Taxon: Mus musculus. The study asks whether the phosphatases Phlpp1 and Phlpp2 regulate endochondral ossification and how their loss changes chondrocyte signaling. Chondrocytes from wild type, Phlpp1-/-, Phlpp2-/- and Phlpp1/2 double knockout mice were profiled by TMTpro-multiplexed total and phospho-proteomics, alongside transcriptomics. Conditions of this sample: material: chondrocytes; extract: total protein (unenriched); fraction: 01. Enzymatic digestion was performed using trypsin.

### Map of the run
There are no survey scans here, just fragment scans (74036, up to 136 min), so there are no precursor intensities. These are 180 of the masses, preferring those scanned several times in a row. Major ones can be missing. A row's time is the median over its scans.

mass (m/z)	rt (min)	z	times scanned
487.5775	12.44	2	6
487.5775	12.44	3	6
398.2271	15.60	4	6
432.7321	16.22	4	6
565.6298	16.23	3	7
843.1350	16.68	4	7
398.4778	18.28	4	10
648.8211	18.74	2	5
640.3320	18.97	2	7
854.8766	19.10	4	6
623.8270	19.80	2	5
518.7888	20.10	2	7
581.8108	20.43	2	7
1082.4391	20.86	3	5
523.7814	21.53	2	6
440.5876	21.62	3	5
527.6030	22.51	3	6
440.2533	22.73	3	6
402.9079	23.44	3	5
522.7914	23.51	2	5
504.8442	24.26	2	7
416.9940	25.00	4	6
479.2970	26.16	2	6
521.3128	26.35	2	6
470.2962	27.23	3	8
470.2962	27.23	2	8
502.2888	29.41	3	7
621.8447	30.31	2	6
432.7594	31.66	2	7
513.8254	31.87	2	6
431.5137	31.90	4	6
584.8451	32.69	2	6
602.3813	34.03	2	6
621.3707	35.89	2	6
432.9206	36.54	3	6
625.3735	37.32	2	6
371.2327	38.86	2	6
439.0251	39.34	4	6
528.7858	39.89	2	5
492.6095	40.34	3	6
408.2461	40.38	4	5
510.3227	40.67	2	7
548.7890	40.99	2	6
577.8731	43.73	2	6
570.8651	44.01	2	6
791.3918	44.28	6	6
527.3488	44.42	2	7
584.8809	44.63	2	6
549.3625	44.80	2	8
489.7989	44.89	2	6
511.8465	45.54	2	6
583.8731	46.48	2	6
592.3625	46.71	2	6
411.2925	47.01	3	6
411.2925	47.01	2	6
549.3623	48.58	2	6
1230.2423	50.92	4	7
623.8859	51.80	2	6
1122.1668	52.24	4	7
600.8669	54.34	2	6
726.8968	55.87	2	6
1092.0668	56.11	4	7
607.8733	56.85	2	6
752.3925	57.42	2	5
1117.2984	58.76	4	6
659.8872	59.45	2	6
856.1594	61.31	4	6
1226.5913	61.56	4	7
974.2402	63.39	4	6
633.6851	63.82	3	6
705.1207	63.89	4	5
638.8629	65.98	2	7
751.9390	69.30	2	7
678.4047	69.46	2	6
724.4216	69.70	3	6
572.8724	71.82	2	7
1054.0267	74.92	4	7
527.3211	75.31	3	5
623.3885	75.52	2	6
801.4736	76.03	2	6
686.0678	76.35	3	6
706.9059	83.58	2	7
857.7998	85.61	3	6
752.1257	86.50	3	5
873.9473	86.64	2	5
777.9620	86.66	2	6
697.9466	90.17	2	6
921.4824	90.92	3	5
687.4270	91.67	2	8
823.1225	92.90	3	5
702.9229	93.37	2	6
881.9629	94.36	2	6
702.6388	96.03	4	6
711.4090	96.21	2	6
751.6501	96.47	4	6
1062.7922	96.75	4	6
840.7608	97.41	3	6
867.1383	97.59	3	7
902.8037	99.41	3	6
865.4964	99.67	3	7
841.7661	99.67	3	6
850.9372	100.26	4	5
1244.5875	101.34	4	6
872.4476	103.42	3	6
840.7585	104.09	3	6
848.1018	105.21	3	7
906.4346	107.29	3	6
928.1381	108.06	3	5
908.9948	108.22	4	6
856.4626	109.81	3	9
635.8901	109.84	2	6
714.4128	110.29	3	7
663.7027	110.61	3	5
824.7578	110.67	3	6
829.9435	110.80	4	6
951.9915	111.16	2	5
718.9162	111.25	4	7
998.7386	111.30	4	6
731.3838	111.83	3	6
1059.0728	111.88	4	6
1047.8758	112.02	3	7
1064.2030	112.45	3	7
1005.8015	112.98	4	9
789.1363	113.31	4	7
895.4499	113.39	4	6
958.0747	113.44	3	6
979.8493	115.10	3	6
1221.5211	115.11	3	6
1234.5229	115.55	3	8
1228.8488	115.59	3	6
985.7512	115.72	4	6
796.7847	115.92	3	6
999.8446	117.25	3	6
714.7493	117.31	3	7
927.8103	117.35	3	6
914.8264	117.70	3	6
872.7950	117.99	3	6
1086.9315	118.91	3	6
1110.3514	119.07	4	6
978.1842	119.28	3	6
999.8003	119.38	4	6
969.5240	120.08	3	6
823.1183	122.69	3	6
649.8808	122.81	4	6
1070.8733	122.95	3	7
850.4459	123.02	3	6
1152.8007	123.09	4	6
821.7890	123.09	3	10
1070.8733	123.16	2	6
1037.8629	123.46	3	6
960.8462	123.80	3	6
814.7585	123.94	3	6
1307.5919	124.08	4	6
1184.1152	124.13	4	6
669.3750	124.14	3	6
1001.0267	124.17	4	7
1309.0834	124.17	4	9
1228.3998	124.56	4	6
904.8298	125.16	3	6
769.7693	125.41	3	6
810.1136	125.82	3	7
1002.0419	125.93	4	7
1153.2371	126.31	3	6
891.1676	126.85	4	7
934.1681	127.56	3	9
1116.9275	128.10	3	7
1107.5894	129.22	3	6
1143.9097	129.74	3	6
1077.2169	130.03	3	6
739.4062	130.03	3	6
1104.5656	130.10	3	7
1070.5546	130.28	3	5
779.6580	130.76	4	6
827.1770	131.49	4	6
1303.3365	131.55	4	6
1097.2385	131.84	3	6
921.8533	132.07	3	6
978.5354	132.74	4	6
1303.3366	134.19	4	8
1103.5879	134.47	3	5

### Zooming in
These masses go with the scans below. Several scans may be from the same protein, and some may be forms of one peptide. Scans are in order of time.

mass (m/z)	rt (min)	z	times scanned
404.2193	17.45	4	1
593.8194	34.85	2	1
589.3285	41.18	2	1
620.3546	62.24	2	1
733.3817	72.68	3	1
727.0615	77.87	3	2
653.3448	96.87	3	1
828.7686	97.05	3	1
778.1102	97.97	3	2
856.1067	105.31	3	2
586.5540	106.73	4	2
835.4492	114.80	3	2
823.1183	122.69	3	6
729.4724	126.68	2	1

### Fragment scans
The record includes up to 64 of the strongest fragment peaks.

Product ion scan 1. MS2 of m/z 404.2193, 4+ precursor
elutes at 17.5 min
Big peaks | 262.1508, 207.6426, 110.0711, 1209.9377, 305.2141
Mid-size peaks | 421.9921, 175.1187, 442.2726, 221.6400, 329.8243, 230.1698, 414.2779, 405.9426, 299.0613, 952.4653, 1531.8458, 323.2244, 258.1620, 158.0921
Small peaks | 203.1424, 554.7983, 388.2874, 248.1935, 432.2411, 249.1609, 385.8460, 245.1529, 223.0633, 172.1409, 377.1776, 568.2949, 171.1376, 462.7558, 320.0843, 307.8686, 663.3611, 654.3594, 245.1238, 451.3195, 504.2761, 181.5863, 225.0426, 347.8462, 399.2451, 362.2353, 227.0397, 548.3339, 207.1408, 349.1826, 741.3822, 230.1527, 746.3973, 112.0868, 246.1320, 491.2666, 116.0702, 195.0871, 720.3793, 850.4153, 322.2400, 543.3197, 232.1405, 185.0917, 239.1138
Putative peptide: (+304.21)-HTM(+15.99)DK(+304.21)DSR (confidence 99%)
Identified fragments: 262.1508 y2 | 110.0711 imm H | 305.2141 whole tag | 175.1187 y1 | 442.2726 b1 | 221.6400 b1(2+) | 414.2779 a1 | 158.0921 y1-17 | 377.1776 y3 | 462.7558 y5(2+) | 663.3611 internal DK(+304.21)D | 245.1238 y2-17 | 741.3822 b4-64 | 112.0868 imm R-17 | 720.3793 b7(2+) | 543.3197 b2

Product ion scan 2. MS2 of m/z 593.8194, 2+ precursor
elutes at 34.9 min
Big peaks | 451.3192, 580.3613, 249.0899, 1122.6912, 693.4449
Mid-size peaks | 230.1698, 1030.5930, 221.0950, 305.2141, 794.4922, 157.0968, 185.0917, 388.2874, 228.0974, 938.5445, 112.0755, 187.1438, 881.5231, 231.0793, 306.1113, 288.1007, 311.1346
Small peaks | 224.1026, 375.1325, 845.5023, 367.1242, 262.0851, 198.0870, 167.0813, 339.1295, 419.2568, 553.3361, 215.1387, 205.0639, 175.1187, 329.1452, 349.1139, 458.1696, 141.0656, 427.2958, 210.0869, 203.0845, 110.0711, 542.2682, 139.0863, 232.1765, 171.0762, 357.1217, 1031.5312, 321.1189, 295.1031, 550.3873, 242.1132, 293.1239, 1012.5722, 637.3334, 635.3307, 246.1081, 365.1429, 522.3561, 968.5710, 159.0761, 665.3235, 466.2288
Putative peptide: M(+15.99)TGSTLEK(+304.21) (confidence 99%)
Identified fragments: 451.3192 y1 | 580.3613 y2 | 249.0899 b2 | 693.4449 y3 | 221.0950 a2 | 305.2141 whole tag | 794.4922 y4 | 185.0917 b2-64 | 228.0974 internal TGS-18 | 938.5445 y6 | 187.1438 internal TL-28 | 881.5231 y5 | 231.0793 b2-18 | 306.1113 b3 | 288.1007 b3-18 | 375.1325 b4-18 | 215.1387 internal TL | 329.1452 b4-64 | 141.0656 internal TG-18 | 242.1132 b3-64 | 246.1081 internal TGS | 159.0761 internal TG

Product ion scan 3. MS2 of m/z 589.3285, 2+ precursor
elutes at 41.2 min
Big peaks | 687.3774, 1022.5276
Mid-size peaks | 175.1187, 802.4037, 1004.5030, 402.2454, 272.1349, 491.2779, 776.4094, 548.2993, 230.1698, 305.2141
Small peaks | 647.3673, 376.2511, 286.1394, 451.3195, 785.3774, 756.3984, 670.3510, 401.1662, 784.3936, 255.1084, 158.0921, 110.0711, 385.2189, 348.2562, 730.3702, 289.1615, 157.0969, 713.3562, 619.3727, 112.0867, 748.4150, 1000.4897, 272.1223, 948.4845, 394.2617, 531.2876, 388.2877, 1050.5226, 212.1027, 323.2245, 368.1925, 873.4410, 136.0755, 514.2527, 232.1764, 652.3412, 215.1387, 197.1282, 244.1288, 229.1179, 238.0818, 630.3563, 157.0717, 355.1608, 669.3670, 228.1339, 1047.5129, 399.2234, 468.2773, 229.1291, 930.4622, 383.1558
Putative peptide: (+304.21)-AN(+0.98)GVEINR (confidence 99%)
Identified fragments: 687.3774 y6 | 175.1187 y1 | 802.4037 y7 | 402.2454 y3 | 272.1349 y2-17 | 491.2779 b2 | 776.4094 b5 | 548.2993 b3 | 305.2141 whole tag | 647.3673 b4 | 376.2511 b1 | 286.1394 internal GVE | 785.3774 y7-17 | 670.3510 y6-17 | 401.1662 internal N(+0.98)GVE | 784.3936 y7-18 | 158.0921 y1-17 | 385.2189 y3-17 | 348.2562 a1 | 289.1615 y2 | 157.0969 internal GV | 619.3727 a4 | 112.0867 imm R-17 | 748.4150 a5 | 272.1223 internal N(+0.98)GV | 531.2876 y4 | 229.1179 internal VE | 630.3563 y5 | 669.3670 y6-18 | 228.1339 internal IN | 399.2234 internal GVEI

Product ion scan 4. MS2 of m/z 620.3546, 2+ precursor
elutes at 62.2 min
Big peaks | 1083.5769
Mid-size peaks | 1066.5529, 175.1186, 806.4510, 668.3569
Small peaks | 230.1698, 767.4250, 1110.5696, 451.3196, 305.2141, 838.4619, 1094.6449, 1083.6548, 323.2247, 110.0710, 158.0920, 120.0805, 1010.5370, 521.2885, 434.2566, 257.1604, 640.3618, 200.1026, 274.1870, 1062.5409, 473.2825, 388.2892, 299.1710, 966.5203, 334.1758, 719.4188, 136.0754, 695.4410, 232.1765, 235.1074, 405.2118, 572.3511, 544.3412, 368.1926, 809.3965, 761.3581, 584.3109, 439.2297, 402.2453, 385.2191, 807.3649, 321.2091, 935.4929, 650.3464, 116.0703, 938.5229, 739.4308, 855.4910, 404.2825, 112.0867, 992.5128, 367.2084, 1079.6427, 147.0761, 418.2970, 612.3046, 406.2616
Putative peptide: (+304.21)-ESFVAQVR (confidence 99%)
Identified fragments: 175.1186 y1 | 806.4510 y7 | 668.3569 b3 | 767.4250 b4 | 305.2141 whole tag | 838.4619 b5 | 158.0920 y1-17 | 120.0805 imm F | 521.2885 b2 | 434.2566 b1 | 257.1604 y2-17 | 640.3618 a3 | 274.1870 y2 | 473.2825 y4 | 299.1710 internal VAQ | 966.5203 b6 | 334.1758 internal SFV | 719.4188 y6 | 405.2118 internal SFVA | 572.3511 y5 | 402.2453 y3 | 385.2191 y3-17 | 650.3464 b3-18 | 938.5229 a6 | 739.4308 a4 | 112.0867 imm R-17 | 406.2616 a1

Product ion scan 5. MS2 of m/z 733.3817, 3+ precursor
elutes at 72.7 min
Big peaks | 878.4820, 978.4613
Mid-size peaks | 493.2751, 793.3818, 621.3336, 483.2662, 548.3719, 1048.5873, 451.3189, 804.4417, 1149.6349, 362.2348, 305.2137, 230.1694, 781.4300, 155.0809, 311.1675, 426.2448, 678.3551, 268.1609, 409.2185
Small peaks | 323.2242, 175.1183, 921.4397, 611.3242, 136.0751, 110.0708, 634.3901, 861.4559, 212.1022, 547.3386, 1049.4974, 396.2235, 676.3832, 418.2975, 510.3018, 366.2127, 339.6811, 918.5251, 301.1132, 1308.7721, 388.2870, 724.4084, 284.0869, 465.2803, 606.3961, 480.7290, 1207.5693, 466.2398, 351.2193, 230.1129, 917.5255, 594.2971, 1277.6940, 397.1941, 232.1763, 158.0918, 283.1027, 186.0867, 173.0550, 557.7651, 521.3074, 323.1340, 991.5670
Putative peptide: (+304.21)-GMQGDQGATGLPGIQGPPGR (confidence 99%)
Identified fragments: 878.4820 y9 | 978.4613 b7 | 493.2751 b2 | 793.3818 b5 | 621.3336 b3 | 483.2662 y5 | 1048.5873 y11 | 1149.6349 y12 | 362.2348 b1 | 305.2137 whole tag | 781.4300 y8 | 155.0809 internal PG | 426.2448 y4 | 678.3551 b4 | 409.2185 y4-17 | 175.1183 y1 | 921.4397 b6 | 611.3242 y6 | 861.4559 y9-17 | 212.1022 internal GAT-18 | 1049.4974 b8 | 396.2235 internal PGIQ | 301.1132 internal QGD | 724.4084 y7 | 465.2803 a2 | 1207.5693 b10 | 466.2398 y5-17 | 230.1129 internal GAT | 594.2971 y6-17 | 1277.6940 y14 | 158.0918 y1-17 | 186.0867 internal QG | 173.0550 internal GD | 991.5670 y10

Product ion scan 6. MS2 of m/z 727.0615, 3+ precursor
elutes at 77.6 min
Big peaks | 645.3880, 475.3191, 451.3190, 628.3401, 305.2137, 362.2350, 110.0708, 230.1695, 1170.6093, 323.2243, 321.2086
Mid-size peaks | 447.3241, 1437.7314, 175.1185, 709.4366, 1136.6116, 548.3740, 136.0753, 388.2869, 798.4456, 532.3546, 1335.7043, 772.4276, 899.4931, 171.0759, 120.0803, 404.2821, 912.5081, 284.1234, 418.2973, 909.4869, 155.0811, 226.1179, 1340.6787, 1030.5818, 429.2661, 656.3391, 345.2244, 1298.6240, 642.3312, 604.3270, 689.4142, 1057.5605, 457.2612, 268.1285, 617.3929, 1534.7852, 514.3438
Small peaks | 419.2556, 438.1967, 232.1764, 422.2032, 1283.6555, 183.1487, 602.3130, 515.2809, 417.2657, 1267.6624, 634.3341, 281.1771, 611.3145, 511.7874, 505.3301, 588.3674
Putative peptide: (+304.21)-GIP(+15.99)GPP(+15.99)GPP(+15.99)GTTGLPGELGR (confidence 70%) / anything else (confidence 30%)
Identified fragments: 645.3880 b4 | 475.3191 b2 | 628.3401 y6 | 305.2137 whole tag | 362.2350 b1 | 1170.6093 y12 | 447.3241 a2 | 1437.7314 y15 | 175.1185 y1 | 798.4456 y8 | 899.4931 y9 | 171.0759 internal P(+15.99)G | 912.5081 b7 | 284.1234 internal PGE | 155.0811 internal GP | 345.2244 y3 | 1057.5605 y11 | 268.1285 internal P(+15.99)GP | 617.3929 a4 | 1534.7852 y16 | 438.1967 internal P(+15.99)GPP(+15.99)G | 1267.6624 y13 | 634.3341 y13(2+) | 611.3145 y6-17 | 588.3674 b3

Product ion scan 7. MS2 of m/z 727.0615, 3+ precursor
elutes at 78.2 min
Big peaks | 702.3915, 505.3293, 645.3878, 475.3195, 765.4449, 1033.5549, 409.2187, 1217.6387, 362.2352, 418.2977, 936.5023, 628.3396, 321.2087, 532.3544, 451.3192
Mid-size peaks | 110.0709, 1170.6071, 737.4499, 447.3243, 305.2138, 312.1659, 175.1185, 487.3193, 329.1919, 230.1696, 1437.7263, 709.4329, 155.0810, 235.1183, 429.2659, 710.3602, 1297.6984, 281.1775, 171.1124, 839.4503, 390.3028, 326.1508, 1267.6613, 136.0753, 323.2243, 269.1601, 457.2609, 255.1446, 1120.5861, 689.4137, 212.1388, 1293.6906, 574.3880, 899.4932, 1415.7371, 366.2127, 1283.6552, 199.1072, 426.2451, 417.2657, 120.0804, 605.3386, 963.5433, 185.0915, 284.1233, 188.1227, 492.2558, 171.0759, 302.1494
Putative peptide: (+304.21)-GIP(+15.99)GPP(+15.99)GPP(+15.99)GTTGLPGELGR (confidence 35%) / anything else (confidence 65%)
Identified fragments: 645.3878 b4 | 475.3195 b2 | 362.2352 b1 | 628.3396 y6 | 1170.6071 y12 | 447.3243 a2 | 305.2138 whole tag | 175.1185 y1 | 1437.7263 y15 | 710.3602 y15-18(2+) | 1267.6613 y13 | 899.4932 y9 | 284.1233 internal PGE | 492.2558 y10-17(2+)

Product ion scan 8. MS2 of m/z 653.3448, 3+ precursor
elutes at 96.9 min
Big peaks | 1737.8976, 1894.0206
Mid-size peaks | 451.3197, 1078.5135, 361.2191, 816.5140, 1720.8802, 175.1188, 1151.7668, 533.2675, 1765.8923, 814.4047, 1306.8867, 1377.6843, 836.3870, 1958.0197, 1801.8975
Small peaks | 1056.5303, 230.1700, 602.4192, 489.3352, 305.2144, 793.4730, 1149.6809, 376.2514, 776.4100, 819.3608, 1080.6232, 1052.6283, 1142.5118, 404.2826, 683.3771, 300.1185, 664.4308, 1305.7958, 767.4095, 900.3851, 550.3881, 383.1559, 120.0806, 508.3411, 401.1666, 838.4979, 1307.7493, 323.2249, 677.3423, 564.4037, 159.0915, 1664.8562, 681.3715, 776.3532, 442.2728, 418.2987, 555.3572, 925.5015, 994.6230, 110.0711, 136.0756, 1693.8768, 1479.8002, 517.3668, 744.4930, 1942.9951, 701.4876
Putative peptide: (+304.21)-AILVDLEP(+15.99)GTMDSVR with a sodium ion in place of a proton (+21.982 Da) (unlocalised) (confidence 65%) / (+304.21)-AILVDLEPGTM(+15.99)DSVR and a sodium ion in place of a proton (+21.982 Da), position not fixed by the fragments (confidence 25%)
The fragments leave the site open.
Identified fragments for the first candidate: 361.2191 y3 | 816.5140 b5 | 175.1188 y1 | 1765.8923 b14-18 | 1958.0197 p | 602.4192 b3 | 489.3352 b2 | 305.2144 whole tag | 376.2514 b1 | 1080.6232 b7 | 1052.6283 a7 | 1142.5118 y10 | 701.4876 b4

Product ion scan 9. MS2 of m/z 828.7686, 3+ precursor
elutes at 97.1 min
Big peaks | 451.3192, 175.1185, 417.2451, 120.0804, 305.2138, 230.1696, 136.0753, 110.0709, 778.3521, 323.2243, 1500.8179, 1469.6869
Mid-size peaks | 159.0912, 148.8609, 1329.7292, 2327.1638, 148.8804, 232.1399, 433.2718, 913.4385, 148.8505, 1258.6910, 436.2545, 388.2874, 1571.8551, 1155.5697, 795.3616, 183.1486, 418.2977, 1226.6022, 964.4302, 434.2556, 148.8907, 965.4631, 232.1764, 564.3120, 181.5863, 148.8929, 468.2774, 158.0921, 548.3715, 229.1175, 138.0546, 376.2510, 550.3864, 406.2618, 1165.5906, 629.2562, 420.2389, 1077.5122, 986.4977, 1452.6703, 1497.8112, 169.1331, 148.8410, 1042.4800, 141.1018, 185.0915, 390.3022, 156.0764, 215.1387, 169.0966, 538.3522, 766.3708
Putative peptide: (+304.21)-YK(+304.21)DNEAIEFSFDLER (confidence 99%)
Identified fragments: 175.1185 y1 | 417.2451 y3 | 120.0804 imm F | 305.2138 whole tag | 136.0753 imm Y | 1469.6869 y12 | 1329.7292 b6 | 913.4385 y7 | 1258.6910 b5 | 1571.8551 b8 | 1155.5697 y9 | 1226.6022 y10 | 468.2774 b1 | 158.0921 y1-17 | 1452.6703 y12-17 | 1042.4800 y8 | 766.3708 y6

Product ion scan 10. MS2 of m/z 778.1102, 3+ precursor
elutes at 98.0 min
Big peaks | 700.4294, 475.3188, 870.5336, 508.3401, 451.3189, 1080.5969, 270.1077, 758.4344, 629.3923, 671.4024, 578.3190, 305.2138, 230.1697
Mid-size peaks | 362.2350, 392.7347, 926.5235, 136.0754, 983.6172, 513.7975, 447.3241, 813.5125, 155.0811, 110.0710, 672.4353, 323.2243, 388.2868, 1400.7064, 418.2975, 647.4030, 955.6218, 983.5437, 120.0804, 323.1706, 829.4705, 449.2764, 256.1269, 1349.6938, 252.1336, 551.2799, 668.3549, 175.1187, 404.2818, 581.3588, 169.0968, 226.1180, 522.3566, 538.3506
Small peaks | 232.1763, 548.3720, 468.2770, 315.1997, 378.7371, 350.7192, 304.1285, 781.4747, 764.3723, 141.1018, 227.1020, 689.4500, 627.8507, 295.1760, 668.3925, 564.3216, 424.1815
Putative peptide: (+304.21)-GLPGAIGLPGDPGPASYGK(+304.21) (confidence 99%)
Identified fragments: 700.4294 b5 | 475.3188 b2 | 870.5336 b7 | 508.3401 y2 | 451.3189 y1 | 1080.5969 y8 | 270.1077 internal PGD | 758.4344 y4 | 629.3923 b4 | 671.4024 y3 | 305.2138 whole tag | 362.2350 b1 | 926.5235 y6 | 136.0754 imm Y | 983.6172 b8 | 447.3241 a2 | 813.5125 b6 | 155.0811 internal PG | 672.4353 a5 | 955.6218 a8 | 983.5437 y7 | 323.1706 internal PGPA | 829.4705 y5 | 256.1269 internal PAS | 1349.6938 y11 | 252.1336 internal PGP | 169.0968 internal PA | 226.1180 internal PGA | 141.1018 internal PA-28 | 424.1815 internal PGDPG

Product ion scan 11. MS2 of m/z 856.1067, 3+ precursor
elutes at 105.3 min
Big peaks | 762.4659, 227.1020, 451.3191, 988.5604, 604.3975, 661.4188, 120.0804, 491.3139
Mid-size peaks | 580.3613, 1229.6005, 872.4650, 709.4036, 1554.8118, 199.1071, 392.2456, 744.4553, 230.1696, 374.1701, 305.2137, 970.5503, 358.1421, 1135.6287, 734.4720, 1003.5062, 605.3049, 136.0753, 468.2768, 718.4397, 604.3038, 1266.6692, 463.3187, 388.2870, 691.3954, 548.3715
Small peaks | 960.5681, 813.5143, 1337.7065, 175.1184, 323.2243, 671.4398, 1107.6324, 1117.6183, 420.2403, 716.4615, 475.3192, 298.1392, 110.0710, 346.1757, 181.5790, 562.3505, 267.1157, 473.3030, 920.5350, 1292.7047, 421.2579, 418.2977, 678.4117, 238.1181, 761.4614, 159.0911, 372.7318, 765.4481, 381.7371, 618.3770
Putative peptide: (+304.21)-SVIGTPEFMAPEMYEEK(+304.21) (confidence 99%)
Identified fragments: 762.4659 b5 | 227.1020 internal PE | 451.3191 y1 | 988.5604 b7 | 604.3975 b3 | 661.4188 b4 | 120.0804 imm F | 491.3139 b2 | 580.3613 y2 | 1229.6005 y7 | 872.4650 y4 | 709.4036 y3 | 199.1071 internal TP | 392.2456 b1 | 744.4553 b5-18 | 374.1701 internal PEF | 305.2137 whole tag | 970.5503 b7-18 | 358.1421 internal PEM | 1135.6287 b8 | 734.4720 a5 | 1003.5062 y5 | 136.0753 imm Y | 1266.6692 b9 | 463.3187 a2 | 691.3954 y3-18 | 960.5681 a7 | 1337.7065 b10 | 1107.6324 a8 | 1117.6183 b8-18 | 298.1392 internal APE | 562.3505 y2-18 | 473.3030 b2-18

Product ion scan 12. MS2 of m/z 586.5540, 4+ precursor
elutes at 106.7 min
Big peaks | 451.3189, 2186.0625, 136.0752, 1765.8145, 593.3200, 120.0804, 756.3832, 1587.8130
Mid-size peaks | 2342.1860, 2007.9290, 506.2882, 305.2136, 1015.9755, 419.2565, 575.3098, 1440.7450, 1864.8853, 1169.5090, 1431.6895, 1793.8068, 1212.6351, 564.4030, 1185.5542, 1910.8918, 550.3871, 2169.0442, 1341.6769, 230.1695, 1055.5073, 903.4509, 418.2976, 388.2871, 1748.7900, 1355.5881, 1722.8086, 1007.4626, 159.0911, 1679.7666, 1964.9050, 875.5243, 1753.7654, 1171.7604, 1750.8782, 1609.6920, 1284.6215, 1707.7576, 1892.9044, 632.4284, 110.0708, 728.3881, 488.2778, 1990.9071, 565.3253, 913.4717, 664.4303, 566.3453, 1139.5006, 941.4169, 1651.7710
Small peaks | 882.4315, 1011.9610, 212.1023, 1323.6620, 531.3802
Putative peptide: (+304.21)-NSSYFVEWIPNNVK(+304.21) + a calcium ion in place of two protons (+37.947 Da) (site open) (confidence 90%)
Identified fragments: 451.3189 y1 | 136.0752 imm Y | 1765.8145 a12 | 593.3200 b3 | 120.0804 imm F | 756.3832 b4 | 1587.8130 y10 | 506.2882 b2 | 305.2136 whole tag | 419.2565 b1 | 575.3098 b3-18 | 1440.7450 y9 | 1169.5090 b7 | 1793.8068 b12 | 550.3871 y2 | 1341.6769 y8 | 903.4509 b5 | 1355.5881 b8 | 159.0911 imm W | 1679.7666 b11 | 875.5243 y5 | 1750.8782 y11 | 728.3881 a4 | 488.2778 b2-18 | 565.3253 a3 | 664.4303 y3 | 1651.7710 a11 | 212.1023 internal PN | 1323.6620 y8-18

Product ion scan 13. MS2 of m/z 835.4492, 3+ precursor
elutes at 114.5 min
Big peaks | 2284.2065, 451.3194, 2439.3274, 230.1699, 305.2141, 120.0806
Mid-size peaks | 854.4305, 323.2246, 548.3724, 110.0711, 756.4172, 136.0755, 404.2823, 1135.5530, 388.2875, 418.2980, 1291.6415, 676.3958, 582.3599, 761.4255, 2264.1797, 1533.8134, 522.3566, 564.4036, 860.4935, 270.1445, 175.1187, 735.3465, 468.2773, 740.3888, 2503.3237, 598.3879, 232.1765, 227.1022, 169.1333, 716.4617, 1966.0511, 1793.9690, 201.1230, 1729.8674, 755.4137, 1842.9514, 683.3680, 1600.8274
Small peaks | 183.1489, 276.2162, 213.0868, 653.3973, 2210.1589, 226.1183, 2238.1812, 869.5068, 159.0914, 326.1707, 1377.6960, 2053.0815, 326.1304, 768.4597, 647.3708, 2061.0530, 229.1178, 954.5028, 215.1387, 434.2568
Putative peptide: (+304.21)-M(+15.99)SATFIGNSTAIQELFK(+304.21) and a sodium ion in place of a proton (+21.982 Da), position not fixed by the fragments (confidence 40%) / anything else (confidence 60%)
Identified fragments: 451.3194 y1 | 305.2141 whole tag | 120.0806 imm F | 1533.8134 y11 | 598.3879 y2 | 1966.0511 y15 | 1793.9690 y13 | 1729.8674 b14-64 | 1842.9514 b15-64 | 2053.0815 y16 | 647.3708 b4-64

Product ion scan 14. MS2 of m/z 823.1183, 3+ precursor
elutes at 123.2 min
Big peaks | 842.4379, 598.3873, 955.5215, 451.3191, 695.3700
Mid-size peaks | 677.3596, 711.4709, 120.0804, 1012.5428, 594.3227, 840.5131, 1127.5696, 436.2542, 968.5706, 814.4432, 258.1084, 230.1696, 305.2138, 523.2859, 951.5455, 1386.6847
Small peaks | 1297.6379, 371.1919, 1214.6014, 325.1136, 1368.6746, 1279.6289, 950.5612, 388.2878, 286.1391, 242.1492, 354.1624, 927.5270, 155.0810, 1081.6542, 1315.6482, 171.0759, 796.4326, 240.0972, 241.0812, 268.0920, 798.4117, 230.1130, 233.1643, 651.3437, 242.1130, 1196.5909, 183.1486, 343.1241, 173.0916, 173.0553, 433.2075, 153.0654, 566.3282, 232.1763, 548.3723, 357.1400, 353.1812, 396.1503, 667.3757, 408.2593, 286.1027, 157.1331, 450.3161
Putative peptide: (+304.21)-MSATFIGN(+0.98)STAIQELFK(+304.21) (confidence 99%)
Identified fragments: 842.4379 b5 | 598.3873 y2 | 955.5215 b6 | 451.3191 y1 | 695.3700 b4 | 677.3596 b4-18 | 711.4709 y3 | 120.0804 imm F | 1012.5428 b7 | 594.3227 b3 | 840.5131 y4 | 1127.5696 b8 | 436.2542 b1 | 968.5706 y5 | 814.4432 a5 | 258.1084 internal QE | 305.2138 whole tag | 523.2859 b2 | 951.5455 y5-17 | 1386.6847 b11 | 1297.6379 b10-18 | 371.1919 internal IQE | 1214.6014 b9 | 1368.6746 b11-18 | 950.5612 y5-18 | 286.1391 internal IGN(+0.98) | 242.1492 internal IQ | 927.5270 a6 | 155.0810 internal AT-18 | 1081.6542 y6 | 1315.6482 b10 | 240.0972 internal QE-18 | 230.1130 internal QE-28 | 1196.5909 b9-18 | 173.0916 internal AT | 173.0553 internal GN(+0.98) | 433.2075 internal FIGN(+0.98) | 566.3282 a3 | 353.1812 internal IQE-18 | 667.3757 a4 | 408.2593 a1

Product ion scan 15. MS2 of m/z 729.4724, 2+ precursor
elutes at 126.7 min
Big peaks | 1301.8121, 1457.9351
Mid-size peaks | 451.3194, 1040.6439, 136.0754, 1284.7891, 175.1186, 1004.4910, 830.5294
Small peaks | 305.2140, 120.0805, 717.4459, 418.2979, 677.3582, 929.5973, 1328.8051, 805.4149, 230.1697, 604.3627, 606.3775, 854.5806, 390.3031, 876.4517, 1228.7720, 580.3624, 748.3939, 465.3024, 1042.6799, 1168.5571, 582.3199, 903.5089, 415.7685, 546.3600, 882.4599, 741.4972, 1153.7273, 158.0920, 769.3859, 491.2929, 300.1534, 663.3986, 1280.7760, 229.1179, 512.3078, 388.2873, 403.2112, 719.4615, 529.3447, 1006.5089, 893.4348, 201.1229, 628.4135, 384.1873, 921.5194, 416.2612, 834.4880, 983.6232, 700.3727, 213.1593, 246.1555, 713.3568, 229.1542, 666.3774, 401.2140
Putative peptide: (+304.21)-IGEILVLVAAR (confidence 99%)
Identified fragments: 1457.9351 p | 1040.6439 y10 | 175.1186 y1 | 830.5294 b5 | 305.2140 whole tag | 717.4459 b4 | 418.2979 b1 | 929.5973 b6 | 604.3627 b3 | 854.5806 y8 | 390.3031 a1 | 1042.6799 b7 | 741.4972 y7 | 158.0920 y1-17 | 300.1534 internal GEI | 512.3078 y10-17(2+) | 529.3447 y5 | 628.4135 y6 | 416.2612 y4 | 983.6232 y9 | 246.1555 y2
Probably mixed in: (+304.21)-WGEAGAEYVVESTGVFTTM(+15.99)EK(+304.21) [z=4] - 451.3194 y1 | 580.3624 y2 | 677.3582 b3 | 748.3939 b4 | 805.4149 b5 | 876.4517 b6 | 1168.5571 b8

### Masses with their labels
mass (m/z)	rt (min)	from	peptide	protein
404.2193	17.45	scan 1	(+304.21)-HTM(+15.99)DK(+304.21)DSR	Wnk1
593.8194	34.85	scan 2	M(+15.99)TGSTLEK(+304.21)	Col9a1
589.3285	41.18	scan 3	(+304.21)-AN(+0.98)GVEINR	Prpf6
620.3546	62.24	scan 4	(+304.21)-ESFVAQVR	Wnk1
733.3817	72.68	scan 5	(+304.21)-GMQGDQGATGLPGIQGPPGR	a variant or close relative of Col9a1
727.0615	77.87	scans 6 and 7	(+304.21)-GIP(+15.99)GPP(+15.99)GPP(+15.99)GTTGLPGELGR (uncertain)	Col9a1, if the peptide is right
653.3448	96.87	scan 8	(+304.21)-AILVDLEP(+15.99)GTMDSVR + a sodium ion in place of a proton (+21.982 Da) (site open) (site uncertain)	Tubb2a (or a close relative)
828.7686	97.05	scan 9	(+304.21)-YK(+304.21)DNEAIEFSFDLER	Wnk1
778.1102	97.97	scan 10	(+304.21)-GLPGAIGLPGDPGPASYGK(+304.21)	Col9a1
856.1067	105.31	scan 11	(+304.21)-SVIGTPEFMAPEMYEEK(+304.21)	Wnk1 (or a close relative)
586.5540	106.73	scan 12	(+304.21)-NSSYFVEWIPNNVK(+304.21) and a calcium ion in place of two protons (+37.947 Da), position not fixed by the fragments	Tubb2a (or a close relative)
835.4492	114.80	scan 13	(+304.21)-M(+15.99)SATFIGNSTAIQELFK(+304.21) + a sodium ion in place of a proton (+21.982 Da) (site open) (only a guess)	Tubb2a (or a close relative), if the peptide is right
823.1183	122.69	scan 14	(+304.21)-MSATFIGN(+0.98)STAIQELFK(+304.21)	Tubb2a (or a close relative)
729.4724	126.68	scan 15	(+304.21)-IGEILVLVAAR	Prpf6

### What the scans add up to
- Scans 1, 4, 9 and 11: 4 peptides of Serine/threonine-protein kinase WNK1 (Wnk1, P83741). These scans cover residues 57-64, 382-398, 516-530 and 1170-1177 of its 2377 residues. 1 of the peptides could also come from a close relative.
- Scans 2, 5 and 10: 3 peptides of Collagen alpha-1(IX) chain (Col9a1, Q05722) or of its close relatives. Scans 6 and 7 may belong here too.
- Scans 3 and 15: 2 peptides of Pre-mRNA-processing factor 6 (Prpf6, Q91YR7). These scans cover residues 496-503 and 926-936 of its 941 residues.
- Scans 8, 12 and 14: 3 peptides of Tubulin beta-2A chain (Tubb2a, Q7TMM9). These scans cover residues 63-77, 337-350 and 363-379 of its 445 residues. Each could also come from a close relative. Scan 13 may belong here too.